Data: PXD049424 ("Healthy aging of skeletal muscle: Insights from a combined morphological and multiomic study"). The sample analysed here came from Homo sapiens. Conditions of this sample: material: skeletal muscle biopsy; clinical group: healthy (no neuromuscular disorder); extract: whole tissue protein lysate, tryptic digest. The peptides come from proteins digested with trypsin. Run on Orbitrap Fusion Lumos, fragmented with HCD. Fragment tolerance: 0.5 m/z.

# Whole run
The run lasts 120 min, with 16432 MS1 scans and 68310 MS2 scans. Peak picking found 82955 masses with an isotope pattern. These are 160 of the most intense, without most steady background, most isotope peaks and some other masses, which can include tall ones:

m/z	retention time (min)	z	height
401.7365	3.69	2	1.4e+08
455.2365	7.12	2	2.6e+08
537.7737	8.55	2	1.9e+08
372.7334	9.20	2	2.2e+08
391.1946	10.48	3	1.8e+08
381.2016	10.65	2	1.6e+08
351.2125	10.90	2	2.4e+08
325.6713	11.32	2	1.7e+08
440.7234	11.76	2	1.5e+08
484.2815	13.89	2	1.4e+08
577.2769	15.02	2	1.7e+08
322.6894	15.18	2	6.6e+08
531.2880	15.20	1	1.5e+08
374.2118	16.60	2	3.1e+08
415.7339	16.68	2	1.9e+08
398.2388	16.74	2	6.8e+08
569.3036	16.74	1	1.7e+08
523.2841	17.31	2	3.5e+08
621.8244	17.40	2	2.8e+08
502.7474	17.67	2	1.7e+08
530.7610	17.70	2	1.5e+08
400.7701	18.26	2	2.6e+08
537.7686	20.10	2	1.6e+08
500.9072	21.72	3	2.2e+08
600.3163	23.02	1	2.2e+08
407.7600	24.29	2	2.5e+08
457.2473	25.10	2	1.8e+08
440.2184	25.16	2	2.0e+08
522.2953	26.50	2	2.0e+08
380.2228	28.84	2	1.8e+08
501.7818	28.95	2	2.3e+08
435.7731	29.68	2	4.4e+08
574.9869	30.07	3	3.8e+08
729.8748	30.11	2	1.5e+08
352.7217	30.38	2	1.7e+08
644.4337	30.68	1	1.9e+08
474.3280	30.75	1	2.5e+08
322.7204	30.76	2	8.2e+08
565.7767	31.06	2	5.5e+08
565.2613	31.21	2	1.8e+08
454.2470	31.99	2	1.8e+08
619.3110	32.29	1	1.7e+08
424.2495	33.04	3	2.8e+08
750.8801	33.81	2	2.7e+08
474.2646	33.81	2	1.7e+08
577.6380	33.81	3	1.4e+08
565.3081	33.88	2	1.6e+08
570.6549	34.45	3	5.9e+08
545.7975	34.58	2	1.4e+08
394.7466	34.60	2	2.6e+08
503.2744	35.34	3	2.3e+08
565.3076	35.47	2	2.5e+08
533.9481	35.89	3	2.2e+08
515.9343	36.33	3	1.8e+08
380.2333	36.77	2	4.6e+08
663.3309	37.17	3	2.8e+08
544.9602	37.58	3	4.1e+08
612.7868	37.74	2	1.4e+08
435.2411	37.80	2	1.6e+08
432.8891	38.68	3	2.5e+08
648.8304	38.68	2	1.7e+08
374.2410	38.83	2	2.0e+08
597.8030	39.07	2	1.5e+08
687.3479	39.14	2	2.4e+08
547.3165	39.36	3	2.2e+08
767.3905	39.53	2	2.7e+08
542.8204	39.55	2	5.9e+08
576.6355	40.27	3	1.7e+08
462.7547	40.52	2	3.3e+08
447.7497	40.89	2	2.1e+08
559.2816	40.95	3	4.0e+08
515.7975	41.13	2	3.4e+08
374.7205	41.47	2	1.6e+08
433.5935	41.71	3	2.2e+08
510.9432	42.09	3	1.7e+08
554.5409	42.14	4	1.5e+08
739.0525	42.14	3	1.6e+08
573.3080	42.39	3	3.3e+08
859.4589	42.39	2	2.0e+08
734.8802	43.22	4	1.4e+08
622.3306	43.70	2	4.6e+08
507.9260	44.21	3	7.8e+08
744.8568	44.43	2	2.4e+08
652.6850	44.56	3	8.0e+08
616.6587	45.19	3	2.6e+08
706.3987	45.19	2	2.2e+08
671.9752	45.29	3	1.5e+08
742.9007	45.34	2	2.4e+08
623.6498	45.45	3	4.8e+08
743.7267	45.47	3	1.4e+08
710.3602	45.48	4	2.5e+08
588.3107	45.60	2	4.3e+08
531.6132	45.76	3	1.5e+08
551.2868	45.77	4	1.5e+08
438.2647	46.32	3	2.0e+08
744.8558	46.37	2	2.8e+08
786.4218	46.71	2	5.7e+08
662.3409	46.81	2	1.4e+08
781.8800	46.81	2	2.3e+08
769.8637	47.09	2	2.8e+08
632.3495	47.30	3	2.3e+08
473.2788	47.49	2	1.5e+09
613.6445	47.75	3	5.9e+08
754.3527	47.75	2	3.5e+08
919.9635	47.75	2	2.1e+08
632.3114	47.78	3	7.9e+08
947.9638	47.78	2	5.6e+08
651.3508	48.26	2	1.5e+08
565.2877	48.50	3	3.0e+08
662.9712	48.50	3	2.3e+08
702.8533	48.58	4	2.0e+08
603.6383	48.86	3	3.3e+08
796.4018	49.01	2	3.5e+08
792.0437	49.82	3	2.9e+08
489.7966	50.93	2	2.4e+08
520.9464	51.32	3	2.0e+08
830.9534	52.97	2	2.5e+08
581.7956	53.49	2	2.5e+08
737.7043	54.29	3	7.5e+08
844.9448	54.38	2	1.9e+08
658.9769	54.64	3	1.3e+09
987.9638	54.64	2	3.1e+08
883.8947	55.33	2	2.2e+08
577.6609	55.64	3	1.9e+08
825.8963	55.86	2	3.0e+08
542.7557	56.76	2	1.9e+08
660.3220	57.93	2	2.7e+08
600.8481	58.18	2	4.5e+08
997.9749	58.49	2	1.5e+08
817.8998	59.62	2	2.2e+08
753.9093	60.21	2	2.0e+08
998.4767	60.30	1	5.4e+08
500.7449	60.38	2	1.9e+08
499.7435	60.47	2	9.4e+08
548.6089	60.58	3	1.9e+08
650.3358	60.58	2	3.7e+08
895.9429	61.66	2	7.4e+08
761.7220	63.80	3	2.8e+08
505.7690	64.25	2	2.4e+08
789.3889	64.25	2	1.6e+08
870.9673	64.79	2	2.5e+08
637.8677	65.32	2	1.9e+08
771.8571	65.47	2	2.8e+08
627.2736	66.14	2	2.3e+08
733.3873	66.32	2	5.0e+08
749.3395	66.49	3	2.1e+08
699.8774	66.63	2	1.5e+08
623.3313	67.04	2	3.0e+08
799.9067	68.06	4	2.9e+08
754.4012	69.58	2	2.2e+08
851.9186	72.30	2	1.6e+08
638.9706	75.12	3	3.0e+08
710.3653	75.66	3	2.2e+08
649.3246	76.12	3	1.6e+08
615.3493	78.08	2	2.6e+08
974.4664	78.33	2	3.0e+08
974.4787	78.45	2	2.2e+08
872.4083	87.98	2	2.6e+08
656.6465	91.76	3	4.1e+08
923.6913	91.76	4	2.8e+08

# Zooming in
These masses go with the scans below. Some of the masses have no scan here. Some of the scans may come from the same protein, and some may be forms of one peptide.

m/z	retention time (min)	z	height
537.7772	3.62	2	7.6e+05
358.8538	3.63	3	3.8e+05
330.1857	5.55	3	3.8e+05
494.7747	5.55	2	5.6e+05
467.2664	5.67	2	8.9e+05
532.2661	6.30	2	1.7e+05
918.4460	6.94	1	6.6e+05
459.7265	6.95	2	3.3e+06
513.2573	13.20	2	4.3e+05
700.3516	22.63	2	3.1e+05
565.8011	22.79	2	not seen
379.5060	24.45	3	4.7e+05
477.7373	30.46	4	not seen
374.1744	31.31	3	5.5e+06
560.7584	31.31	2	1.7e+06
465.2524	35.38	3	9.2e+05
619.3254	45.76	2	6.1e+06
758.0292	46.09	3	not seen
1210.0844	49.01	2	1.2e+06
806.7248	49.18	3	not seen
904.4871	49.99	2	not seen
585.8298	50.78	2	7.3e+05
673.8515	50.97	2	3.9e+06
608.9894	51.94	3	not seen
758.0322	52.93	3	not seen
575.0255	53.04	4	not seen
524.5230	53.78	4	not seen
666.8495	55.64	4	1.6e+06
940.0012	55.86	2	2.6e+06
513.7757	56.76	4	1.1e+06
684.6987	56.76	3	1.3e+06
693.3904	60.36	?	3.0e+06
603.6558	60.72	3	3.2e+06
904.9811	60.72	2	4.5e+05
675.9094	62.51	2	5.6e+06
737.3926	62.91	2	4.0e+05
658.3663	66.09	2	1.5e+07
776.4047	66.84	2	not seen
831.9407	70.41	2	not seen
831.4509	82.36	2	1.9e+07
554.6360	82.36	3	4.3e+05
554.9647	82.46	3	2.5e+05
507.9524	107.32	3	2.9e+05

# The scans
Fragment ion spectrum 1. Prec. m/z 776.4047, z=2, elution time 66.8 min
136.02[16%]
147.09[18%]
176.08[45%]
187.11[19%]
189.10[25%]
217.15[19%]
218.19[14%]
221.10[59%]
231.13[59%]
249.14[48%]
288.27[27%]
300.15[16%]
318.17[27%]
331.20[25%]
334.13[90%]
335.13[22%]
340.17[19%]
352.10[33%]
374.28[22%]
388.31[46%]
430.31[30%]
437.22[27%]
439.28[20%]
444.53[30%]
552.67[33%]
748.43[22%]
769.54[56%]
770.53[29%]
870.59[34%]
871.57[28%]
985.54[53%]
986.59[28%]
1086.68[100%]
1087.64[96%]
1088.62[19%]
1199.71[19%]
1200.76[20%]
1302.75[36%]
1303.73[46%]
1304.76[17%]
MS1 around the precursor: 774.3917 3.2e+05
Peptide: FTCITDTPEIVLAK as its M+1 isotope (confidence 0.90)
Peaks accounted for: 147.09 = y1 | 218.19 = y2 | 331.20 = y3 | 430.31 = y4 | 769.54 = y7 | 870.59 = y8 | 985.54 = y9 | 1086.68 = y10 | 1199.71 = y11 | 1302.75 = y12 | 249.14 = b2 | 352.10 = b3 | 231.13 = b2-H2O | 334.13 = b3-H2O | 221.10 = a2 | 437.22 = a4 | 770.53 = y7 iso1 | 986.59 = y9 iso1

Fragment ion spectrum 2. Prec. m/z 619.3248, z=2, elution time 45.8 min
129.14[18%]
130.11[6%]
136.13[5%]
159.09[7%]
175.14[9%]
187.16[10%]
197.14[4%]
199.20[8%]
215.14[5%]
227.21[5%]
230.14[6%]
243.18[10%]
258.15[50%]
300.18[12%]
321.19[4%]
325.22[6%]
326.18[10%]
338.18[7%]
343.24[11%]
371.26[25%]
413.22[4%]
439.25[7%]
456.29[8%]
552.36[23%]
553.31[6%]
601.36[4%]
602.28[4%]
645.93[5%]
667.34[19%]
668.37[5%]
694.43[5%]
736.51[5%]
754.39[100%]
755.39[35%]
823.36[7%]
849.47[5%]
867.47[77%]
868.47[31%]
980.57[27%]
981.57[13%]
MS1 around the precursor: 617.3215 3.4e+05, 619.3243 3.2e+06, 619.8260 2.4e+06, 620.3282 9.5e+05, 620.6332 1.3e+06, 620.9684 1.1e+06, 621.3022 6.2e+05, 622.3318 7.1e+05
Peptide: AGELLSDTIYR (confidence 0.99)
Peaks accounted for: 175.14 = y1 | 338.18 = y2 | 552.36 = y4 | 667.34 = y5 | 754.39 = y6 | 867.47 = y7 | 980.57 = y8 | 129.14 = b2 | 258.15 = b3 | 371.26 = b4 | 321.19 = y2-NH3 | 325.22 = y5-H2O²⁺ | 736.51 = y6-H2O | 849.47 = y7-H2O | 230.14 = a3 | 343.24 = a4 | 456.29 = a5 | 136.13 = Imm-Y | 755.39 = y6 iso1 | 868.47 = y7 iso1 | 981.57 = y8 iso1

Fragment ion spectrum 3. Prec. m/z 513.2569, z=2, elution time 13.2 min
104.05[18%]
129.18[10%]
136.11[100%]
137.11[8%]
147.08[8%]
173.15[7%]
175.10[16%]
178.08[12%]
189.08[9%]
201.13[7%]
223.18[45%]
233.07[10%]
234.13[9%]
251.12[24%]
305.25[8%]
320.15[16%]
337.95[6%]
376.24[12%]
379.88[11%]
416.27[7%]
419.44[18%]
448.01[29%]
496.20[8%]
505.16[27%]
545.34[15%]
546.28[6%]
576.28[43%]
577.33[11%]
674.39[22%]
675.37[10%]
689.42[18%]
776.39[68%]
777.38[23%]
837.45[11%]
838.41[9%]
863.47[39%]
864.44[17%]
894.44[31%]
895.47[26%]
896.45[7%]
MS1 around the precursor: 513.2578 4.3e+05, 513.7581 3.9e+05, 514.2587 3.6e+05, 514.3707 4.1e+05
Peptide: MGYEELKR (confidence 0.99)
Peaks accounted for: 175.10 = y1 | 416.27 = y3 | 545.34 = y4 | 674.39 = y5 | 337.95 = y5²⁺ | 837.45 = y6 | 419.44 = y6²⁺ | 894.44 = y7 | 448.01 = y7²⁺ | 189.08 = b2 | 136.11 = Imm-Y | 546.28 = y4 iso1 | 675.37 = y5 iso1

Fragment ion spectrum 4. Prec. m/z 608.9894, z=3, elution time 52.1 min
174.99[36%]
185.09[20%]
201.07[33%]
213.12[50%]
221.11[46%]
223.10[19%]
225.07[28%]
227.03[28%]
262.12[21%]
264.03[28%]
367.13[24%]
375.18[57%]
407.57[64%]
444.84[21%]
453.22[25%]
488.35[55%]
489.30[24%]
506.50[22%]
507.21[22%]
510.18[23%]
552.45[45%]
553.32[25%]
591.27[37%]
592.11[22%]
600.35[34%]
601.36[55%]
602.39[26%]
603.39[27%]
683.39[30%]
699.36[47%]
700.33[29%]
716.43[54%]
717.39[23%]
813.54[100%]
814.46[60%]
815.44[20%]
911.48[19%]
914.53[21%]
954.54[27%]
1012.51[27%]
Peptide: TTIHVM(ox)PDTPDILLSR (confidence 0.99)
Peaks accounted for: 262.12 = y2 | 375.18 = y3 | 488.35 = y4 | 601.36 = y5 | 716.43 = y6 | 813.54 = y7 | 914.53 = y8 | 453.22 = b4 | 227.03 = b4²⁺ | 552.45 = b5 | 699.36 = b6 | 911.48 = b8 | 1012.51 = b9 | 507.21 = b9²⁺ | 185.09 = b2-H2O | 174.99 = y1 or a2 | 603.39 = precursor-H2O³⁺ | 489.30 = y4 iso1 | 602.39 = y5 iso1 | 717.39 = y6 iso1 | 814.46 = y7 iso1

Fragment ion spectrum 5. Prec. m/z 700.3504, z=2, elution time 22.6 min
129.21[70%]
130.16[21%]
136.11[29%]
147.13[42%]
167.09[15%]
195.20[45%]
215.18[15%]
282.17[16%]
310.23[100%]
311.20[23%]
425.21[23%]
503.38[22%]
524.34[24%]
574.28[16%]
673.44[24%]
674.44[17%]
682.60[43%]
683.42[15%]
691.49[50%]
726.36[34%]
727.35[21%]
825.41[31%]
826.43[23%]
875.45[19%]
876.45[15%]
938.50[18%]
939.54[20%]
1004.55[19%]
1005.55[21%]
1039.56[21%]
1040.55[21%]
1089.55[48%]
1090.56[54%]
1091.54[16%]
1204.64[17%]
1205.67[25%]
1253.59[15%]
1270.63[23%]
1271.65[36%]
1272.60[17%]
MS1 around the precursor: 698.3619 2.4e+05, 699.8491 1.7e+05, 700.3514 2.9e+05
Peptide: KCQTLVSDVDYK as its M+1 isotope (confidence 0.90)
Peaks accounted for: 147.13 = y1 | 310.23 = y2 | 425.21 = y3 | 524.34 = y4 | 726.36 = y6 | 825.41 = y7 | 938.50 = y8 | 1039.56 = y9 | 1270.63 = y11 | 574.28 = b5 | 673.44 = b6 | 875.45 = b8 | 1089.55 = b10 | 129.21 = y1-H2O | 1253.59 = y11-NH3 | 215.18 = b2-NH3 | 136.11 = Imm-Y

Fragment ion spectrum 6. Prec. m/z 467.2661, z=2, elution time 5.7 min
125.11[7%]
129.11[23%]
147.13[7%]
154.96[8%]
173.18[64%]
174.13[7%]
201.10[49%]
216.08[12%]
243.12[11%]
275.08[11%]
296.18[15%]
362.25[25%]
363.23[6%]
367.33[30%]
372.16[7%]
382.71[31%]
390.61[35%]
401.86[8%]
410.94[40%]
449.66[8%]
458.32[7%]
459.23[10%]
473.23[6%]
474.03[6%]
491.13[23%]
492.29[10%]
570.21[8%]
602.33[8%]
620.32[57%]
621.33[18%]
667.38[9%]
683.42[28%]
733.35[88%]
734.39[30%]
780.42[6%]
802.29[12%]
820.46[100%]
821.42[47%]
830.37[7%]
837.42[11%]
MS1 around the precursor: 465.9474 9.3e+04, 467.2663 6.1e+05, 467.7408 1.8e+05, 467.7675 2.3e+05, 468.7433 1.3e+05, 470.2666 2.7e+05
Peptide: LSLEESKK (confidence 0.99)
Peaks accounted for: 147.13 = y1 | 275.08 = y2 | 362.25 = y3 | 491.13 = y4 | 620.32 = y5 | 733.35 = y6 | 367.33 = y6²⁺ | 820.46 = y7 | 410.94 = y7²⁺ | 201.10 = b2 | 129.11 = y1-H2O | 473.23 = y4-H2O | 602.33 = y5-H2O | 401.86 = y7-H2O²⁺ | 296.18 = b3-H2O | 173.18 = a2 | 458.32 = precursor-H2O²⁺ | 459.23 = precursor-NH3²⁺ | 363.23 = y3 iso1 | 492.29 = y4 iso1 | 621.33 = y5 iso1 | 734.39 = y6 iso1 | 821.42 = y7 iso1

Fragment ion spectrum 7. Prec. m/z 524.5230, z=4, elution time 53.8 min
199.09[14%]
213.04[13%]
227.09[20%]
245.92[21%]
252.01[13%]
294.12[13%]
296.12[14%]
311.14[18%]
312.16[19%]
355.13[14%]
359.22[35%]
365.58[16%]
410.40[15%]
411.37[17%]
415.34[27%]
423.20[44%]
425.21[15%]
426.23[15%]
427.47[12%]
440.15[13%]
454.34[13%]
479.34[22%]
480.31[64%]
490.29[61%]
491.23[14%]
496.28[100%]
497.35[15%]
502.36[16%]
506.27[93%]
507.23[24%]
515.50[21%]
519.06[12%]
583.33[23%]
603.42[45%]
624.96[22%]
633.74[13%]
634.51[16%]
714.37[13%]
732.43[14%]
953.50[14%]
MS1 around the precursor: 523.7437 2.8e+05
Peptide: DKTQVHIMPDTPEIMLAR (confidence 0.99)
Peaks accounted for: 359.22 = y3 | 490.29 = y4 | 603.42 = y5 | 732.43 = y6 | 415.34 = y7²⁺ | 355.13 = b6²⁺ | 953.50 = b8 | 583.33 = b10²⁺ | 633.74 = b11²⁺ | 423.20 = b11³⁺ | 714.37 = y6-H2O | 227.09 = b2-NH3 | 624.96 = b11-H2O²⁺ | 245.92 = y4²⁺ or y2 | 491.23 = y4 iso1

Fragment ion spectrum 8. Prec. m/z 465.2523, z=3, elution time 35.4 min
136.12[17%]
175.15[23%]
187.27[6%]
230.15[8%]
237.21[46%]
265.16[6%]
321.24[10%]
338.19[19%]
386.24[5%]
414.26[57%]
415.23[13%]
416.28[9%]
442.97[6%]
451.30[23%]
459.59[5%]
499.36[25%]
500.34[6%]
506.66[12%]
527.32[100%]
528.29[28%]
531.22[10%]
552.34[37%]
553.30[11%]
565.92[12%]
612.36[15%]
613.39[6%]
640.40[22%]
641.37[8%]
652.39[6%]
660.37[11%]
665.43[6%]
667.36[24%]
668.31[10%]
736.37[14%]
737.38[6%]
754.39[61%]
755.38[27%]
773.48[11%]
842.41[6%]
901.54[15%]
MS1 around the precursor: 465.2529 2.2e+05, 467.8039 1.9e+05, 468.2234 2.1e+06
Compared with scan 2, the neutral mass is about 156.10 Da heavier. Shared peaks include scan 2's y1, y2, y4, y5 and y6. Shifted by that mass: scan 2's b3 to 414.26 (b4 here), b4 to 527.32 (b5 here).
Peptide: RAGELLSDTIYR (confidence 0.99)
Peaks accounted for: 175.15 = y1 | 338.19 = y2 | 451.30 = y3 | 552.34 = y4 | 667.36 = y5 | 754.39 = y6 | 414.26 = b4 | 527.32 = b5 | 640.40 = b6 | 842.41 = b8 | 736.37 = y6-H2O | 386.24 = a4 | 499.36 = a5 | 459.59 = precursor-H2O³⁺ | 136.12 = Imm-Y | 415.23 = b4 iso1 | 528.29 = b5 iso1 | 553.30 = y4 iso1 | 641.37 = b6 iso1 | 668.31 = y5 iso1 | 755.38 = y6 iso1

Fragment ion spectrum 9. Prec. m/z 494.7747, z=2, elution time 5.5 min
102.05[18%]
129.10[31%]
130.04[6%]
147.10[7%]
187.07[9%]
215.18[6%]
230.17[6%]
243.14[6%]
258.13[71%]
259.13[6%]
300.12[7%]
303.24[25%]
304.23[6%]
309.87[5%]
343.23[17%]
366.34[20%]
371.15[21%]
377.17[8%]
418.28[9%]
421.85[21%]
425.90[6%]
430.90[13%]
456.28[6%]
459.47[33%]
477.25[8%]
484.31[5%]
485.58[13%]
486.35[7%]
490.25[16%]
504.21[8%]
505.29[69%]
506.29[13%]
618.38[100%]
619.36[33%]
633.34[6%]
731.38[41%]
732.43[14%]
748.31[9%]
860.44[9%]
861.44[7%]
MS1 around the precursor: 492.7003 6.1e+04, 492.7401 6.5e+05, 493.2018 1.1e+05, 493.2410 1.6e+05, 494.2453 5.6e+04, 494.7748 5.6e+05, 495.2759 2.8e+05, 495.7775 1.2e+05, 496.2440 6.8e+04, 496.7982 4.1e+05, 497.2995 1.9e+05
Peptide: AGEILSDRK (confidence 0.99)
Peaks accounted for: 147.10 = y1 | 303.24 = y2 | 418.28 = y3 | 505.29 = y4 | 618.38 = y5 | 309.87 = y5²⁺ | 731.38 = y6 | 366.34 = y6²⁺ | 860.44 = y7 | 430.90 = y7²⁺ | 459.47 = y8²⁺ | 129.10 = b2 | 258.13 = b3 | 371.15 = b4 | 484.31 = b5 | 230.17 = a3 | 343.23 = a4 | 456.28 = a5 | 421.85 = b8²⁺ or y7-H2O²⁺ | 485.58 = precursor-H2O²⁺ | 506.29 = y4 iso1 | 619.36 = y5 iso1 | 732.43 = y6 iso1

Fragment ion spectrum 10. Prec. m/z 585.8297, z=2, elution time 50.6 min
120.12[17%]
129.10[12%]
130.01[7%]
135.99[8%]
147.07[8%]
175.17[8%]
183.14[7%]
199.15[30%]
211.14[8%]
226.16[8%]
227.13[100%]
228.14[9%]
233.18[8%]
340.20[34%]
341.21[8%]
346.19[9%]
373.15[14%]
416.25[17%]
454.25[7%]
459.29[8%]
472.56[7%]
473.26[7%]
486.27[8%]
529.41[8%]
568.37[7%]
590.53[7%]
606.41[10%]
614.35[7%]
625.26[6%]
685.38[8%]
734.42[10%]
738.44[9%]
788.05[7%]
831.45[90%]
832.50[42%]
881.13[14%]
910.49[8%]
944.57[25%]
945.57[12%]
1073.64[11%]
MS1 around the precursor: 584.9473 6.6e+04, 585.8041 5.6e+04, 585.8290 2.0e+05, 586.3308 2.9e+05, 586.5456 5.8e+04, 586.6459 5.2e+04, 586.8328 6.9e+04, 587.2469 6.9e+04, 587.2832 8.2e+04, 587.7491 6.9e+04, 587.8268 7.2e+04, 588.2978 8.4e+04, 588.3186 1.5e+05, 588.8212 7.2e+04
Peptide: PELPQFIQAK (confidence 0.99)
Peaks accounted for: 147.07 = y1 | 346.19 = y3 | 459.29 = y4 | 606.41 = y5 | 734.42 = y6 | 831.45 = y7 | 416.25 = y7²⁺ | 944.57 = y8 | 473.26 = y8²⁺ | 1073.64 = y9 | 227.13 = b2 | 340.20 = b3 | 129.10 = y1-H2O | 199.15 = a2 | 120.12 = Imm-F | 832.50 = y7 iso1 | 945.57 = y8 iso1

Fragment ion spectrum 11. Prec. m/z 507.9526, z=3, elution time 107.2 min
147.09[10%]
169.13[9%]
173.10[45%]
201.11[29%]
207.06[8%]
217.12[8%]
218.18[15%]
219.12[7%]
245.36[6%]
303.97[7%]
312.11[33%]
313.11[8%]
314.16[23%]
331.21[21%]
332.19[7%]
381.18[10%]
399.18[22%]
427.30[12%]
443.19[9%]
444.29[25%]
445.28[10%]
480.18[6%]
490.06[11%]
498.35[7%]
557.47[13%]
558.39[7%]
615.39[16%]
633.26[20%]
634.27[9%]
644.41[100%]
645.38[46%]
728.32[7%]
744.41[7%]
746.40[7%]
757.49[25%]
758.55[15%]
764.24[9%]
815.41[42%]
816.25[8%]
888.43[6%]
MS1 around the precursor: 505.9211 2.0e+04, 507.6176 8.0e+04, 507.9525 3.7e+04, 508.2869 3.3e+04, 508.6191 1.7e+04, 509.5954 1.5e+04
Peptide: FSSPVDMLSILLAK as its M+1 isotope (confidence 0.99)
Peaks accounted for: 147.09 = y1 | 218.18 = y2 | 331.21 = y3 | 444.29 = y4 | 557.47 = y5 | 644.41 = y6 | 757.49 = y7 | 888.43 = y8 | 633.26 = b6 | 764.24 = b7 | 201.11 = y2-NH3 | 314.16 = y3-NH3 | 427.30 = y4-NH3 | 217.12 = b2-H2O | 207.06 = a2 | 445.28 = y4 iso1 | 634.27 = b6 iso1 | 645.38 = y6 iso1 | 758.55 = y7 iso1

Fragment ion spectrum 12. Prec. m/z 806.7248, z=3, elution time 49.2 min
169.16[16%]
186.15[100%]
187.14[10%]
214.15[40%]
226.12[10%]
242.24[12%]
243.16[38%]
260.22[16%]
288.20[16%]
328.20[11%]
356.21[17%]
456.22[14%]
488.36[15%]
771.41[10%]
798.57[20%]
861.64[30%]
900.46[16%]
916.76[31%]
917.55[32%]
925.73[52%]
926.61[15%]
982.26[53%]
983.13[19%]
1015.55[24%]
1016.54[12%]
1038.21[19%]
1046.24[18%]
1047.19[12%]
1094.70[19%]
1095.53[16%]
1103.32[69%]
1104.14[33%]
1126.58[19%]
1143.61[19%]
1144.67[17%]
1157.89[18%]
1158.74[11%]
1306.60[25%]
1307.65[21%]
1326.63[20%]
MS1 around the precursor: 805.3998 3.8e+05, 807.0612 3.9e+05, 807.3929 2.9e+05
Peptide: NVNQIQSDNVYKDEYNSFLK (confidence 0.99)
Peaks accounted for: 260.22 = y2 | 771.41 = y6 | 900.46 = y7 | 1015.55 = y8 | 1143.61 = y9 | 1306.60 = y10 | 861.64 = y14²⁺ | 925.73 = y15²⁺ | 982.26 = y16²⁺ | 1046.24 = y17²⁺ | 1103.32 = y18²⁺ | 214.15 = b2 | 328.20 = b3 | 456.22 = b4 | 242.24 = y2-H2O | 243.16 = y2-NH3 | 1126.58 = y9-NH3 | 186.15 = a2 | 1016.54 = y8 iso1 | 1144.67 = y9 iso1 | 1307.65 = y10 iso1

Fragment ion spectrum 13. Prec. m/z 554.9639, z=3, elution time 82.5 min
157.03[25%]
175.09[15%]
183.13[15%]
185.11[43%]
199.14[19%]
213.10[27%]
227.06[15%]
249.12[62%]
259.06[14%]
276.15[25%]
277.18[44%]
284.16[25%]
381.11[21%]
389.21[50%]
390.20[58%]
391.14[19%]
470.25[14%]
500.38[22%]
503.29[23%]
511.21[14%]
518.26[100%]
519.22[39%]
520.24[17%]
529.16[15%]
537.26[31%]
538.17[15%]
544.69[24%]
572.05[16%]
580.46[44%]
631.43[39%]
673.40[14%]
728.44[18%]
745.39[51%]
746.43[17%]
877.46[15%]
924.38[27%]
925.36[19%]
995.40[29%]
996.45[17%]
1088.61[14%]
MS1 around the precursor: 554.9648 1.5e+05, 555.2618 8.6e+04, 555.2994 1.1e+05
Peptide: YILLPDAMN(deam)IELTR (confidence 0.90)
Peaks accounted for: 175.09 = y1 | 276.15 = y2 | 389.21 = y3 | 518.26 = y4 | 631.43 = y5 | 877.46 = y7 | 580.46 = y10²⁺ | 277.18 = b2 | 390.20 = b3 | 503.29 = b4 | 157.03 = y1-H2O | 728.44 = y6-H2O | 249.12 = a2 | 259.06 = y2-NH3 or b2-H2O | 391.14 = b3 iso1 | 519.22 = y4 iso1

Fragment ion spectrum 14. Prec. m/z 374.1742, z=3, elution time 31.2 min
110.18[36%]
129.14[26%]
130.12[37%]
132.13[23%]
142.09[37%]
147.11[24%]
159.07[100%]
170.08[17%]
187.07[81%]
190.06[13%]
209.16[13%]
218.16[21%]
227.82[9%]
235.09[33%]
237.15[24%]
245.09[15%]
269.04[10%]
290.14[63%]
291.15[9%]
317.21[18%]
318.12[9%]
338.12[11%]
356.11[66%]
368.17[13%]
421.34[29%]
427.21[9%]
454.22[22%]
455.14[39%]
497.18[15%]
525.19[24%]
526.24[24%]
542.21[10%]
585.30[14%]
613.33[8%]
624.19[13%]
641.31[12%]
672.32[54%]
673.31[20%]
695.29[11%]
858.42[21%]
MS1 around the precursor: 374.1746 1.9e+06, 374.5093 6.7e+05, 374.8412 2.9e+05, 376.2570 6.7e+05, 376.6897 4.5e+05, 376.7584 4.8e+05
Peptide: MMWSMHVAK (confidence 0.99)
Peaks accounted for: 147.11 = y1 | 218.16 = y2 | 317.21 = y3 | 454.22 = y4 | 227.82 = y4²⁺ | 585.30 = y5 | 672.32 = y6 | 858.42 = y7 | 129.14 = y1-H2O | 130.12 = y1-NH3 | 245.09 = b2-H2O | 235.09 = a2 | 368.17 = precursor-H2O³⁺ | 110.18 = Imm-H | 159.07 = Imm-W | 673.31 = y6 iso1

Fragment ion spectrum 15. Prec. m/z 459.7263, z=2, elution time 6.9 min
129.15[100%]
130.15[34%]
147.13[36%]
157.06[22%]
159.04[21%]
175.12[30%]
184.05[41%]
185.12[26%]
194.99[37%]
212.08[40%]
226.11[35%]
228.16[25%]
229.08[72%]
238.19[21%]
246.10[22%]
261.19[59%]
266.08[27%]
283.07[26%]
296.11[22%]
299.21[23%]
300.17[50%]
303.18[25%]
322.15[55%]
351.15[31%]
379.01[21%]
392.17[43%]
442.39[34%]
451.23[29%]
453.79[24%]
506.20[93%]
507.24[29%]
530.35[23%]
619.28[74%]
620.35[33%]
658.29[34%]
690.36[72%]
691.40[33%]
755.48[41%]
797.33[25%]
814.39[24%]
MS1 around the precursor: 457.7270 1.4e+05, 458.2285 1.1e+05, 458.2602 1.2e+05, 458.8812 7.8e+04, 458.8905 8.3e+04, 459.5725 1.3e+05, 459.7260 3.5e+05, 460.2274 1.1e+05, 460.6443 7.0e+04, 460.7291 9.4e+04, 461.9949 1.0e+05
Peptide: NNALNMNK (confidence 0.99)
Peaks accounted for: 147.13 = y1 | 261.19 = y2 | 392.17 = y3 | 506.20 = y4 | 619.28 = y5 | 690.36 = y6 | 229.08 = b2 | 300.17 = b3 | 658.29 = b6 | 129.15 = y1-H2O | 212.08 = b2-NH3 | 283.07 = b3-NH3 | 507.24 = y4 iso1 | 620.35 = y5 iso1 | 691.40 = y6 iso1

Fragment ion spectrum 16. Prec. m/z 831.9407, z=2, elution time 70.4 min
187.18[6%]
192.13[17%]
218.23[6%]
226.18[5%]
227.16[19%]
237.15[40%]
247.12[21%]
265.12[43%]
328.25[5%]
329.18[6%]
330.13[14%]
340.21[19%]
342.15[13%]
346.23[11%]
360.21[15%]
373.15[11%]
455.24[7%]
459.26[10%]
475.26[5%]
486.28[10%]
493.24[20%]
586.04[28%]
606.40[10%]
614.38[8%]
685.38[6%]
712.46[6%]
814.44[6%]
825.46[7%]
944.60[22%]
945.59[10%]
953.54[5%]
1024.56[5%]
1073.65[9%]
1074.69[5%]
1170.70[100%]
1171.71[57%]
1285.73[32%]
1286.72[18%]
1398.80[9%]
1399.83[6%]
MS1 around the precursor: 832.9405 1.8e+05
Against scan 10, the neutral mass is about 492.22 Da heavier. Recurring here: scan 10's y3, y4, y5, y8 and y9.
Peptide: YTIDPELPQFIQAK (confidence 0.99)
Peaks accounted for: 218.23 = y2 | 346.23 = y3 | 459.26 = y4 | 606.40 = y5 | 944.60 = y8 | 1073.65 = y9 | 1170.70 = y10 | 586.04 = y10²⁺ | 1285.73 = y11 | 1398.80 = y12 | 265.12 = b2 | 493.24 = b4 | 328.25 = y3-H2O | 329.18 = y3-NH3 | 247.12 = b2-H2O | 360.21 = b3-H2O | 475.26 = b4-H2O | 237.15 = a2 | 945.59 = y8 iso1 | 1074.69 = y9 iso1 | 1171.71 = y10 iso1 | 1286.72 = y11 iso1 | 1399.83 = y12 iso1

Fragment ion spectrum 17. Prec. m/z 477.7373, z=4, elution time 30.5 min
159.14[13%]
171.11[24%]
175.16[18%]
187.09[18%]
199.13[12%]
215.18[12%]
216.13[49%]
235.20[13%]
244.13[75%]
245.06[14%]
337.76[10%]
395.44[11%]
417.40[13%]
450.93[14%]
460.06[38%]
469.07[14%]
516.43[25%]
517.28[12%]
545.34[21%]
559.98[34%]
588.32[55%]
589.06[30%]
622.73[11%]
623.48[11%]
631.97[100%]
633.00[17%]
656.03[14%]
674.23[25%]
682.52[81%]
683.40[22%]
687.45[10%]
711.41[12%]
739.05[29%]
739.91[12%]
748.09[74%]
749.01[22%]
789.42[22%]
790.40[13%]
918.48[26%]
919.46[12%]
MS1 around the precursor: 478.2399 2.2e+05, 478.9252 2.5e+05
Peptide: GIGWMTSGSLEDEKNKR (confidence 0.99)
Peaks accounted for: 175.16 = y1 | 417.40 = y3 | 545.34 = y4 | 337.76 = y5²⁺ | 789.42 = y6 | 918.48 = y7 | 460.06 = y7²⁺ | 516.43 = y8²⁺ | 559.98 = y9²⁺ | 588.32 = y10²⁺ | 631.97 = y11²⁺ | 748.09 = y13²⁺ | 171.11 = b2 | 739.05 = y13-H2O²⁺ | 395.44 = y6²⁺ or b8²⁺ | 682.52 = y12²⁺ or b13²⁺ | 159.14 = Imm-W | 919.46 = y7 iso1

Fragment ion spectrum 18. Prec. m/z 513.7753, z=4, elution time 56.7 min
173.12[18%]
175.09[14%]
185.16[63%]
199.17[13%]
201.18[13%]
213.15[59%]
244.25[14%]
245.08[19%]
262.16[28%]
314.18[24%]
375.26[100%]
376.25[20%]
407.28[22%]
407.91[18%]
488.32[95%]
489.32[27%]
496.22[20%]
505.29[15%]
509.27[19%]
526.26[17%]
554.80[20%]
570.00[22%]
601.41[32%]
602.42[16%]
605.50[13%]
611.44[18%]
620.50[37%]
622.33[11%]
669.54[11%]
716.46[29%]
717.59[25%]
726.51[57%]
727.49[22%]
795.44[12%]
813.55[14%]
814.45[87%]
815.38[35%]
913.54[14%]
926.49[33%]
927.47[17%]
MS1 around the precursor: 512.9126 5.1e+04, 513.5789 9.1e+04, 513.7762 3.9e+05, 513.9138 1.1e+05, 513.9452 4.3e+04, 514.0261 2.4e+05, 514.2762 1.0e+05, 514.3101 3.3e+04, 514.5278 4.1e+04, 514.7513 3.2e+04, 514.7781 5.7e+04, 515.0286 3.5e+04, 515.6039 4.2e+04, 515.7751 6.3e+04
Relative to scan 4, the neutral mass is about 227.13 Da heavier. Recurring here: that scan's y2, y3, y4, y5, y6 and y7. Moved by the same mass, divided by the ion's charge: that scan's b6 to 926.49 (b8 here), b9²⁺ to 620.50 (b11²⁺ here).
Peptide: DKTTIHVMPDTPDILLSR (confidence 0.99)
Peaks accounted for: 175.09 = y1 | 262.16 = y2 | 375.26 = y3 | 488.32 = y4 | 601.41 = y5 | 716.46 = y6 | 813.55 = y7 | 407.28 = y7²⁺ | 173.12 = b3²⁺ | 926.49 = b8 | 620.50 = b11²⁺ | 726.51 = b13²⁺ | 611.44 = b11-H2O²⁺ | 570.00 = b10²⁺ or y15³⁺ | 795.44 = b7 or y7-H2O | 509.27 = precursor-H2O⁴⁺ | 376.25 = y3 iso1 | 489.32 = y4 iso1 | 602.42 = y5 iso1 | 927.47 = b8 iso1

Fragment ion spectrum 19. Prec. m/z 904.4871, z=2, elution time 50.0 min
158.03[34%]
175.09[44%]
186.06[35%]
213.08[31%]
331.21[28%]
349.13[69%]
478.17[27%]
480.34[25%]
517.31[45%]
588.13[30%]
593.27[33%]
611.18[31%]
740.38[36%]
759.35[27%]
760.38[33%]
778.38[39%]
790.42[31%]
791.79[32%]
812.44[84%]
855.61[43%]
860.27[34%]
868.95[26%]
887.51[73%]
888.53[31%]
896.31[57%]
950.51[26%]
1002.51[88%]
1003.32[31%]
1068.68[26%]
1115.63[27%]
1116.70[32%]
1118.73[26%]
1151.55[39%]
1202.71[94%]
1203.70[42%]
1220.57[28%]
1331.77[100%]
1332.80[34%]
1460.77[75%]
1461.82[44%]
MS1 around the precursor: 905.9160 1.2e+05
Peptide: TQIHIM(ox)PDTPDIVLAK (confidence 0.90)
Peaks accounted for: 331.21 = y3 | 1068.68 = y10 | 790.42 = y14²⁺ | 480.34 = b4 | 593.27 = b5 | 740.38 = b6 | 213.08 = b2-NH3 | 896.31 = precursor-NH3²⁺

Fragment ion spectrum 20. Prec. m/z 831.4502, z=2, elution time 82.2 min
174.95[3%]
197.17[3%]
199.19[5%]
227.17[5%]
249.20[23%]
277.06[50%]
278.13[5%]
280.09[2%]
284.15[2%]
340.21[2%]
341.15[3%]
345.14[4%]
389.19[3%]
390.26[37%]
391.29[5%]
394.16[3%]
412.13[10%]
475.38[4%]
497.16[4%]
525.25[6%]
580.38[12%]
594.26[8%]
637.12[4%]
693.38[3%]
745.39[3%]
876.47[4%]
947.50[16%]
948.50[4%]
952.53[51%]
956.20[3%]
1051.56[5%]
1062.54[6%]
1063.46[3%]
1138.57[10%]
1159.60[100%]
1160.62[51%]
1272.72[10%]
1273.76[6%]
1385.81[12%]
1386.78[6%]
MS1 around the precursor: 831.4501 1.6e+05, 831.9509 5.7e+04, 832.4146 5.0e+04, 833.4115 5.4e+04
Compared with scan 13, the neutral mass is about 0.98 Da lighter. Recurring here: that scan's b2, b3, y3 and y10²⁺.
Peptide: YILLPDAMNIELTR (confidence 0.99)
Peaks accounted for: 389.19 = y3 | 745.39 = y6 | 876.47 = y7 | 947.50 = y8 | 1062.54 = y9 | 1159.60 = y10 | 580.38 = y10²⁺ | 1272.72 = y11 | 1385.81 = y12 | 693.38 = y12²⁺ | 277.06 = b2 | 390.26 = b3 | 1386.78 = b12 | 249.20 = a2 | 475.38 = a4 | 391.29 = b3 iso1 | 948.50 = y8 iso1 | 1063.46 = y9 iso1 | 1160.62 = y10 iso1

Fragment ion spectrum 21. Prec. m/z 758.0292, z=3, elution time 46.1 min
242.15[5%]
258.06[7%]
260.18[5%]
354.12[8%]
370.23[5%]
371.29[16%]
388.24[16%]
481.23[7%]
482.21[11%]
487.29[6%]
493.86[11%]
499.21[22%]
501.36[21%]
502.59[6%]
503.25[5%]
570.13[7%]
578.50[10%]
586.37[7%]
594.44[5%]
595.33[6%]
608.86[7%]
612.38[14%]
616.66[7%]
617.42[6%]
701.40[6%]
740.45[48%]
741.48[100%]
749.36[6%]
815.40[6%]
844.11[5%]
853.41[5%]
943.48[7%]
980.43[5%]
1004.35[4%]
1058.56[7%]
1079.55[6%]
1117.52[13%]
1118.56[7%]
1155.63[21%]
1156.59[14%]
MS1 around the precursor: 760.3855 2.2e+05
Peptide: HPLHEWTCLPDQNDVIQAR (confidence 0.90)
Peaks accounted for: 487.29 = y4 | 586.37 = y5 | 701.40 = y6 | 815.40 = y7 | 943.48 = y8 | 1058.56 = y9 | 1155.63 = y10 | 578.50 = y10²⁺ | 1004.35 = b8 | 1117.52 = b9 | 844.11 = b14²⁺ | 493.86 = b8-H2O²⁺ | 1118.56 = b9 iso1 | 1156.59 = y10 iso1

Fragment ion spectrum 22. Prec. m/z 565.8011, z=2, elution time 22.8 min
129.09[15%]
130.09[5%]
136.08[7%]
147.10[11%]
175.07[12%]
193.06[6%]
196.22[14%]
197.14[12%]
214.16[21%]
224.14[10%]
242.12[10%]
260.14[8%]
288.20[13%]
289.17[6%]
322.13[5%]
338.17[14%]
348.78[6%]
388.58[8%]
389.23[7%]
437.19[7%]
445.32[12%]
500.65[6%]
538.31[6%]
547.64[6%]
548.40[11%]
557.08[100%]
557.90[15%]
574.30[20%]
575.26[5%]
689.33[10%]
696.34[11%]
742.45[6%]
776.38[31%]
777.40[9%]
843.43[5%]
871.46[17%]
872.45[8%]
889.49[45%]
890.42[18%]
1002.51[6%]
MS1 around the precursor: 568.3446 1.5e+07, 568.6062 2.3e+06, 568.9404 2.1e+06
Peptide: QILSDHVYR (confidence 0.99)
Peaks accounted for: 175.07 = y1 | 437.19 = y3 | 574.30 = y4 | 689.33 = y5 | 776.38 = y6 | 889.49 = y7 | 445.32 = y7²⁺ | 1002.51 = y8 | 242.12 = b2 | 871.46 = y7-H2O | 224.14 = b2-H2O | 214.16 = a2 | 338.17 = y2 or b3-NH3 | 557.08 = precursor-H2O²⁺ | 136.08 = Imm-Y | 575.26 = y4 iso1 | 777.40 = y6 iso1 | 890.42 = y7 iso1

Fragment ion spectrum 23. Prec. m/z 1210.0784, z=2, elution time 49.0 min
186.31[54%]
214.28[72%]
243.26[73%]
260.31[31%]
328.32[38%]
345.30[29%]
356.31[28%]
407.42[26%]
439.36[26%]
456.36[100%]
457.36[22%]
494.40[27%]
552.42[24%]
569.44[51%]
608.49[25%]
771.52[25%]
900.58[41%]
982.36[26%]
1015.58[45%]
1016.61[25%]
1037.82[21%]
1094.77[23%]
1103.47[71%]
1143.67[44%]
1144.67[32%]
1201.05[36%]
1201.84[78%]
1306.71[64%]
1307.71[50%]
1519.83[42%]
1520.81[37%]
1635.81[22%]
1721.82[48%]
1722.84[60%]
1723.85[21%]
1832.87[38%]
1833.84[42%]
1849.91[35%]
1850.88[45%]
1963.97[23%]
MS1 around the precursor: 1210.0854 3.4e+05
Relative to scan 12, this peptide measures about 0.99 Da heavier. Shared peaks include that scan's y2, y6, y7, y8, y9, y10, y16²⁺ and y18²⁺.
Peptide: NVNQIQSDN(deam)VYKDEYNSFLK (confidence 0.65); else NVNQIQ(deam)SDNVYKDEYNSFLK (confidence 0.05)
The doubt is over which residue is modified.
Peaks accounted for, taking the likeliest candidate: 260.31 = y2 | 407.42 = y3 | 494.40 = y4 | 608.49 = y5 | 771.52 = y6 | 900.58 = y7 | 1015.58 = y8 | 1143.67 = y9 | 1306.71 = y10 | 1520.81 = y12 | 1635.81 = y13 | 1722.84 = y14 | 1850.88 = y15 | 1963.97 = y16 | 982.36 = y16²⁺ | 1103.47 = y18²⁺ | 214.28 = b2 | 328.32 = b3 | 456.36 = b4 | 569.44 = b5 | 1519.83 = b13 | 243.26 = y2-NH3 | 1037.82 = y17-H2O²⁺ | 1094.77 = y18-H2O²⁺ | 439.36 = b4-NH3 | 552.42 = b5-NH3 | 186.31 = a2 | 1201.05 = precursor-H2O²⁺ | 457.36 = b4 iso1 | 1016.61 = y8 iso1 | 1144.67 = y9 iso1 | 1307.71 = y10 iso1 | 1723.85 = y14 iso1

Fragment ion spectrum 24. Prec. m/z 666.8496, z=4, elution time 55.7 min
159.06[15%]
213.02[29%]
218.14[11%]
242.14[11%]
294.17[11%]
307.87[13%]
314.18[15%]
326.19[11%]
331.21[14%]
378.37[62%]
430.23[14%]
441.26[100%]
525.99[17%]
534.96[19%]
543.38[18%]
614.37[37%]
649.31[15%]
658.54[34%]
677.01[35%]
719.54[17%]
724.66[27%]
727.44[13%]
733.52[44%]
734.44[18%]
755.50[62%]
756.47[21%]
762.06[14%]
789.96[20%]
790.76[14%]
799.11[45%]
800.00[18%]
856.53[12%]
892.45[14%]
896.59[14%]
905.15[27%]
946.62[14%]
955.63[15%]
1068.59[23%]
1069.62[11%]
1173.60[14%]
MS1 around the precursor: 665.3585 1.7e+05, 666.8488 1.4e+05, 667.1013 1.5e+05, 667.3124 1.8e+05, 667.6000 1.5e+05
Peptide: EAWDKDKTQIHIMPDTPDIVLAK (confidence 0.99)
Peaks accounted for: 218.14 = y2 | 331.21 = y3 | 430.23 = y4 | 543.38 = y5 | 658.54 = y6 | 755.50 = y7 | 378.37 = y7²⁺ | 856.53 = y8 | 1068.59 = y10 | 534.96 = y10²⁺ | 677.01 = b11²⁺ | 733.52 = b12²⁺ | 799.11 = b13²⁺ | 905.15 = b15²⁺ | 955.63 = b16²⁺ | 314.18 = y3-NH3 | 727.44 = b6-H2O | 789.96 = b13-H2O²⁺ | 946.62 = b16-H2O²⁺ or a8 | 159.06 = Imm-W | 756.47 = y7 iso1 | 1069.62 = y10 iso1

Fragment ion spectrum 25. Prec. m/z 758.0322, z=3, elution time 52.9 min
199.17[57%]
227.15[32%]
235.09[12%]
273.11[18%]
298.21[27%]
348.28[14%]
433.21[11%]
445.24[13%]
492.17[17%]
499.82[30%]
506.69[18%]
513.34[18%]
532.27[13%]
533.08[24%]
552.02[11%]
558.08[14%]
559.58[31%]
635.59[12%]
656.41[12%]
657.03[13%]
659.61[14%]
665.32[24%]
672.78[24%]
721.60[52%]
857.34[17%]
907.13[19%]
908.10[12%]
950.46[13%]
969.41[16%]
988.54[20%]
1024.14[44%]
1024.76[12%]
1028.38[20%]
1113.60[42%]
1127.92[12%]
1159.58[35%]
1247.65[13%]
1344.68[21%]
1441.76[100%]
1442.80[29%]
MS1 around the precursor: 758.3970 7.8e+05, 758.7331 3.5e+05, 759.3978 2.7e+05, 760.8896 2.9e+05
Peptide: NYLHQWTCLPDQNDVVQAK (confidence 0.90)
Peaks accounted for: 445.24 = y4 | 659.61 = y6 | 1113.60 = y10 | 665.32 = y12²⁺ | 656.41 = b5 | 1159.58 = b9 | 499.82 = y9-H2O²⁺ | 1028.38 = b8-H2O or b17²⁺

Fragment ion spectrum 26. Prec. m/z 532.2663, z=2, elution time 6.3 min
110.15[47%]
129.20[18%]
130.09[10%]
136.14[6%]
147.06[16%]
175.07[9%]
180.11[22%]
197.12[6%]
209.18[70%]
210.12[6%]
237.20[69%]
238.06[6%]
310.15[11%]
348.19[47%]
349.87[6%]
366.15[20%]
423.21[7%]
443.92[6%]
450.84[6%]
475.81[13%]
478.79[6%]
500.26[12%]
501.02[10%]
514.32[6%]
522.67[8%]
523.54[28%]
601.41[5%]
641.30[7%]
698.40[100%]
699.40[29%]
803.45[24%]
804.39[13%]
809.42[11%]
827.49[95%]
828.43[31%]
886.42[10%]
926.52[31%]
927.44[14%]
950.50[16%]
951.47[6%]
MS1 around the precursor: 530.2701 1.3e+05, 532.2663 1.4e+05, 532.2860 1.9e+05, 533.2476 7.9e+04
Peptide: IM(ox)NEHLYK (confidence 0.99)
Peaks accounted for: 147.06 = y1 | 310.15 = y2 | 423.21 = y3 | 803.45 = y6 | 950.50 = y7 | 475.81 = y7²⁺ | 641.30 = b5 | 129.20 = y1-H2O | 523.54 = precursor-H2O²⁺ | 110.15 = Imm-H | 136.14 = Imm-Y | 804.39 = y6 iso1 | 951.47 = y7 iso1

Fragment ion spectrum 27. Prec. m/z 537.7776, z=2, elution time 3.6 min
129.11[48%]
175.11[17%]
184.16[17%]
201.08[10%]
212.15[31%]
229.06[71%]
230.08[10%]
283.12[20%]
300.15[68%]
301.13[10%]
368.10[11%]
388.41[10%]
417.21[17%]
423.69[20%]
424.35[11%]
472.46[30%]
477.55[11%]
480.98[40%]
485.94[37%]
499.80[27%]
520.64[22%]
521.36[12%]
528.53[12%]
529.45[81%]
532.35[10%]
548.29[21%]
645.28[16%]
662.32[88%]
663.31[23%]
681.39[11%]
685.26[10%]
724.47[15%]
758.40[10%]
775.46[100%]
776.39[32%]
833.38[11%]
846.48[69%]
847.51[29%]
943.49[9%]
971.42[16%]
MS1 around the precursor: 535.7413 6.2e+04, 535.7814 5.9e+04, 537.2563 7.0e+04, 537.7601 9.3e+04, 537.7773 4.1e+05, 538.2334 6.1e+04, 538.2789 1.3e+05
Relative to scan 15, the neutral mass is about 156.10 Da heavier. Recurring here: scan 15's b2 and b3. Shifted by that mass: that scan's y2 to 417.21 (y3 here), y3 to 548.29 (y4 here), y4 to 662.32 (y5 here), y5 to 775.46 (y6 here), y6 to 846.48 (y7 here).
Peptide: NNALNMNKR (confidence 0.99)
Peaks accounted for: 175.11 = y1 | 417.21 = y3 | 548.29 = y4 | 662.32 = y5 | 775.46 = y6 | 388.41 = y6²⁺ | 846.48 = y7 | 423.69 = y7²⁺ | 480.98 = y8²⁺ | 229.06 = b2 | 300.15 = b3 | 645.28 = y5-NH3 | 758.40 = y6-NH3 | 943.49 = y8-NH3 | 212.15 = b2-NH3 | 283.12 = b3-NH3 | 201.08 = a2 | 663.31 = y5 iso1 | 776.39 = y6 iso1 | 847.51 = y7 iso1

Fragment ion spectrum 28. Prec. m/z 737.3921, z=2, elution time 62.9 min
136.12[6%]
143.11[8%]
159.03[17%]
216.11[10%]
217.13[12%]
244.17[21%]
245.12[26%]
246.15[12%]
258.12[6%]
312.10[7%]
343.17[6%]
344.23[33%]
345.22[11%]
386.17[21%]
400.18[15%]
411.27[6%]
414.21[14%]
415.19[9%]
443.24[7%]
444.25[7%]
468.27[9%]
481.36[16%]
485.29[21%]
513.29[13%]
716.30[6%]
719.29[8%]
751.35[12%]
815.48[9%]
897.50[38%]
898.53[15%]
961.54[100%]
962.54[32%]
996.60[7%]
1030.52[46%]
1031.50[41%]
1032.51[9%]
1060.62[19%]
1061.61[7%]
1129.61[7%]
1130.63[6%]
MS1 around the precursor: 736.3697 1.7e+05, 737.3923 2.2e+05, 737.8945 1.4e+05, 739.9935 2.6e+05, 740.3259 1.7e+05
Peptide: GIGWVPIGSM(ox)DVVK (confidence 0.90)
Peaks accounted for: 246.15 = y2 | 345.22 = y3 | 751.35 = y7 | 961.54 = y9 | 481.36 = y9²⁺ | 1060.62 = y10 | 414.21 = b4 | 513.29 = b5 | 1129.61 = b11 | 443.24 = y4-NH3 | 996.60 = b10-H2O | 143.11 = a2 | 386.17 = a4 | 485.29 = a5 | 159.03 = Imm-W | 962.54 = y9 iso1 | 1061.61 = y10 iso1 | 1130.63 = b11 iso1

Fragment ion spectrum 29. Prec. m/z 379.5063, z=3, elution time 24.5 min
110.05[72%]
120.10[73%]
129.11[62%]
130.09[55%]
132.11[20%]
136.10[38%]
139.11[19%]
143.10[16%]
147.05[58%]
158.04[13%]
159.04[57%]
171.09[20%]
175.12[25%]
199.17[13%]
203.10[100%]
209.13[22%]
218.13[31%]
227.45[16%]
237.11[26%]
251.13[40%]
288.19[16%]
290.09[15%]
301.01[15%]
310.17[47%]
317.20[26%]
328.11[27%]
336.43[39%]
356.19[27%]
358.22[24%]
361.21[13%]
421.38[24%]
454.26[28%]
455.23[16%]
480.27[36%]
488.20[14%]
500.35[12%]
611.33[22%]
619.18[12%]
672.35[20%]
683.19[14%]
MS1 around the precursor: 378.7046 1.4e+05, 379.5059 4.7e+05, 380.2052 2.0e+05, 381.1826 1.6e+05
Relative to scan 14, the neutral mass is about 16.00 Da heavier. The peaks in common include scan 14's y1, y2, y3, y4 and y6.
Peptide: MM(ox)WSMHVAK (confidence 0.50); else MMWSM(ox)HVAK (confidence 0.25); else M(ox)MWSMHVAK (confidence 0.20)
The doubt is over which residue is modified.
Peaks accounted for, taking the likeliest candidate: 147.05 = y1 | 218.13 = y2 | 317.20 = y3 | 454.26 = y4 | 672.35 = y6 | 683.19 = b5 | 129.11 = y1-H2O | 251.13 = a2 | 110.05 = Imm-H | 159.04 = Imm-W

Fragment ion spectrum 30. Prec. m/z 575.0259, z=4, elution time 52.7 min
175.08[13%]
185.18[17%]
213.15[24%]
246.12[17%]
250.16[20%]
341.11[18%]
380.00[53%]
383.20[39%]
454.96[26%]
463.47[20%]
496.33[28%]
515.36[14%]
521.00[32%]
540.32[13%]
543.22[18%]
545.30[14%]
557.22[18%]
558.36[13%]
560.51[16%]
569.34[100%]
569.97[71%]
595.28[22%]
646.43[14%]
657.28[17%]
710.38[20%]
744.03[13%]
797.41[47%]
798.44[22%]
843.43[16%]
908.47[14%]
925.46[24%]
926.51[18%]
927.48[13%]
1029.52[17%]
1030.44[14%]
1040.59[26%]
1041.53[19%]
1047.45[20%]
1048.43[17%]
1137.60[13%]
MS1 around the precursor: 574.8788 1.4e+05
Peptide: NYLHEWTCLPDQSDVIHAR (confidence 0.90)
Peaks accounted for: 175.08 = y1 | 246.12 = y2 | 383.20 = y3 | 496.33 = y4 | 595.28 = y5 | 710.38 = y6 | 797.41 = y7 | 925.46 = y8 | 463.47 = y8²⁺ | 1040.59 = y9 | 521.00 = y9²⁺ | 1137.60 = y10 | 569.34 = y10²⁺ | 380.00 = y10³⁺ | 657.28 = b5 | 843.43 = b6 | 1047.45 = b8 | 908.47 = y8-NH3 | 250.16 = a2 | 798.44 = y7 iso1 | 926.51 = y8 iso1 | 1041.53 = y9 iso1 | 1048.43 = b8 iso1

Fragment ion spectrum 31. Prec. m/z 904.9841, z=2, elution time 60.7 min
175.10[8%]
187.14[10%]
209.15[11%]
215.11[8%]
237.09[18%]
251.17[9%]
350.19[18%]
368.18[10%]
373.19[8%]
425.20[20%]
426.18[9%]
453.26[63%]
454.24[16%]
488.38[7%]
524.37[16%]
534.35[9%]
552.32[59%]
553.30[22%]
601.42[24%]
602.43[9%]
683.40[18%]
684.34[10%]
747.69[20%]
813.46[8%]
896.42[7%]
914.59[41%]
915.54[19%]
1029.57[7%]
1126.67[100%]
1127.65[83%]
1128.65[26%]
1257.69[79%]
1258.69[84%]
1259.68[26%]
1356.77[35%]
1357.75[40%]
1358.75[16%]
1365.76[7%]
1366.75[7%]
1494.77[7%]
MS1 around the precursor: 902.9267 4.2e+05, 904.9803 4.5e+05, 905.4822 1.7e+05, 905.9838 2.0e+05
Compared with scan 4, the neutral mass is about 15.99 Da lighter. Recurring here: scan 4's b4, b5, y4, y5, y7 and y8. Moved by the same mass: that scan's b6 to 683.40.
Peptide: TTIHVMPDTPDILLSR (confidence 0.99)
Peaks accounted for: 488.38 = y4 | 601.42 = y5 | 813.46 = y7 | 914.59 = y8 | 1029.57 = y9 | 1126.67 = y10 | 1257.69 = y11 | 1356.77 = y12 | 747.69 = y13²⁺ | 453.26 = b4 | 552.32 = b5 | 683.40 = b6 | 534.35 = b5-H2O | 425.20 = a4 | 524.37 = a5 | 175.10 = a2 or y1 | 454.24 = b4 iso1 | 553.30 = b5 iso1 | 602.43 = y5 iso1 | 684.34 = b6 iso1 | 915.54 = y8 iso1 | 1127.65 = y10 iso1

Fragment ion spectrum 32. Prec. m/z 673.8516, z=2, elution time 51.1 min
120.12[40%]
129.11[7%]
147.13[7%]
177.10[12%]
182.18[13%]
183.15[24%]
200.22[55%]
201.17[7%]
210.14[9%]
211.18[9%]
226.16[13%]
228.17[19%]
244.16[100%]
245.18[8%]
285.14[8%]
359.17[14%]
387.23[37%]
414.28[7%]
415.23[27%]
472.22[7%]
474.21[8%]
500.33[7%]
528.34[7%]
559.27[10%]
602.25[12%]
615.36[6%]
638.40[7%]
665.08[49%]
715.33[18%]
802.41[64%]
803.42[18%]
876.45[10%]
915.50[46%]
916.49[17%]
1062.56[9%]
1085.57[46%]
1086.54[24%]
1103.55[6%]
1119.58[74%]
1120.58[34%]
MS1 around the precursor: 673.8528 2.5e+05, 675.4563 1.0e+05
Peptide: QVGFLSLQDDPK (confidence 0.99)
Peaks accounted for: 147.13 = y1 | 244.16 = y2 | 359.17 = y3 | 474.21 = y4 | 602.25 = y5 | 715.33 = y6 | 802.41 = y7 | 915.50 = y8 | 1062.56 = y9 | 1119.58 = y10 | 228.17 = b2 | 285.14 = b3 | 1103.55 = b10 | 129.11 = y1-H2O | 226.16 = y2-H2O | 210.14 = b2-H2O | 211.18 = b2-NH3 | 414.28 = b4-H2O | 415.23 = b4-NH3 | 528.34 = b5-NH3 | 615.36 = b6-NH3 | 1085.57 = b10-H2O | 200.22 = a2 | 665.08 = precursor-H2O²⁺ | 120.12 = Imm-F | 803.42 = y7 iso1 | 916.49 = y8 iso1 | 1120.58 = y10 iso1

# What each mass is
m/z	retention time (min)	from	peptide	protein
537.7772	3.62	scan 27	NNALNMNKR	NEB
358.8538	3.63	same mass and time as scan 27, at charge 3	NNALNMNKR	NEB
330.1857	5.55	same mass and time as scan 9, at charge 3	AGEILSDRK	NEB
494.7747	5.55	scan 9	AGEILSDRK	NEB
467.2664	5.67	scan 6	LSLEESKK	NEB
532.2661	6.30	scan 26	IM(ox)NEHLYK	NEB
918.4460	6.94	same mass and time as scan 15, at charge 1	NNALNMNK	NEB
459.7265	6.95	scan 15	NNALNMNK	NEB
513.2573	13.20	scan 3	MGYEELKR	NEB
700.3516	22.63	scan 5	KCQTLVSDVDYK as its M+1 isotope	NEB
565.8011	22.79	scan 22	QILSDHVYR	NEB
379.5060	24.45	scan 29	MM(ox)WSMHVAK (site uncertain)	NEB
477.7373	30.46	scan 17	GIGWMTSGSLEDEKNKR	NEB
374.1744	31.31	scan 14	MMWSMHVAK	NEB
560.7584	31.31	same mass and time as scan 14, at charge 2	MMWSMHVAK	NEB
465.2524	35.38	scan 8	RAGELLSDTIYR	NEB
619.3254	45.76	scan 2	AGELLSDTIYR	NEB
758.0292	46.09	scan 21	HPLHEWTCLPDQNDVIQAR	NEB
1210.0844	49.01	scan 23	NVNQIQSDN(deam)VYKDEYNSFLK (uncertain)	NEB, if the peptide is right
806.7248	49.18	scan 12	NVNQIQSDNVYKDEYNSFLK	NEB
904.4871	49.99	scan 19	TQIHIM(ox)PDTPDIVLAK	NEB
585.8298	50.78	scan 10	PELPQFIQAK	NEB
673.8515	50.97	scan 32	QVGFLSLQDDPK	NEB
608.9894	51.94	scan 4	TTIHVM(ox)PDTPDILLSR	NEB
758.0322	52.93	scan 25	NYLHQWTCLPDQNDVVQAK	NEB
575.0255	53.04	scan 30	NYLHEWTCLPDQSDVIHAR	NEB
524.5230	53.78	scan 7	DKTQVHIMPDTPEIMLAR	NEB
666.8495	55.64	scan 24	EAWDKDKTQIHIMPDTPDIVLAK	NEB
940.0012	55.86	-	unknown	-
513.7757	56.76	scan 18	DKTTIHVMPDTPDILLSR	NEB
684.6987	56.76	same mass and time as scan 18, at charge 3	DKTTIHVMPDTPDILLSR	NEB
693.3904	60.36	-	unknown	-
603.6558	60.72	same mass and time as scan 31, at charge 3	TTIHVMPDTPDILLSR	NEB
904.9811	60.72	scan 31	TTIHVMPDTPDILLSR	NEB
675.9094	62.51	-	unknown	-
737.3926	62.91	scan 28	GIGWVPIGSM(ox)DVVK	NEB
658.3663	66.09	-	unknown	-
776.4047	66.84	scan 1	FTCITDTPEIVLAK as its M+1 isotope	NEB
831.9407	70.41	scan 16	YTIDPELPQFIQAK	NEB
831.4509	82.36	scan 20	YILLPDAMNIELTR	NEB
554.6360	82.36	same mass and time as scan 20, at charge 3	YILLPDAMNIELTR	NEB
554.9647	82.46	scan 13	YILLPDAMN(deam)IELTR	NEB
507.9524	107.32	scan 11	FSSPVDMLSILLAK as its M+1 isotope	NEB

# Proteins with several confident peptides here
- Scans 1, 2, 3, 4, 5, 6, 7, 8, 9, 10, 11, 12, 13, 14, 15, 16, 17, 18, 19, 20, 21, 22, 24, 25, 26, 27, 28, 29, 30, 31 and 32: 28 peptides of Nebulin (NEB, P20929). These scans cover residues 1426-1445, 1516-1529, 1587-1598, 1756-1773, 1987-1994, 2030-2037, 2144-2157, 2383-2401, 2482-2504, 2517-2524, 2574-2582, 2614-2625, 2664-2680, 2683-2691, 3112-3130, 3150-3163, 3199-3207, 3459-3476, 3652-3663, 3841-3859, 3896-3904, 3914-3927 and 4058-4071 of its 8525 residues. Scan 23 may belong here too.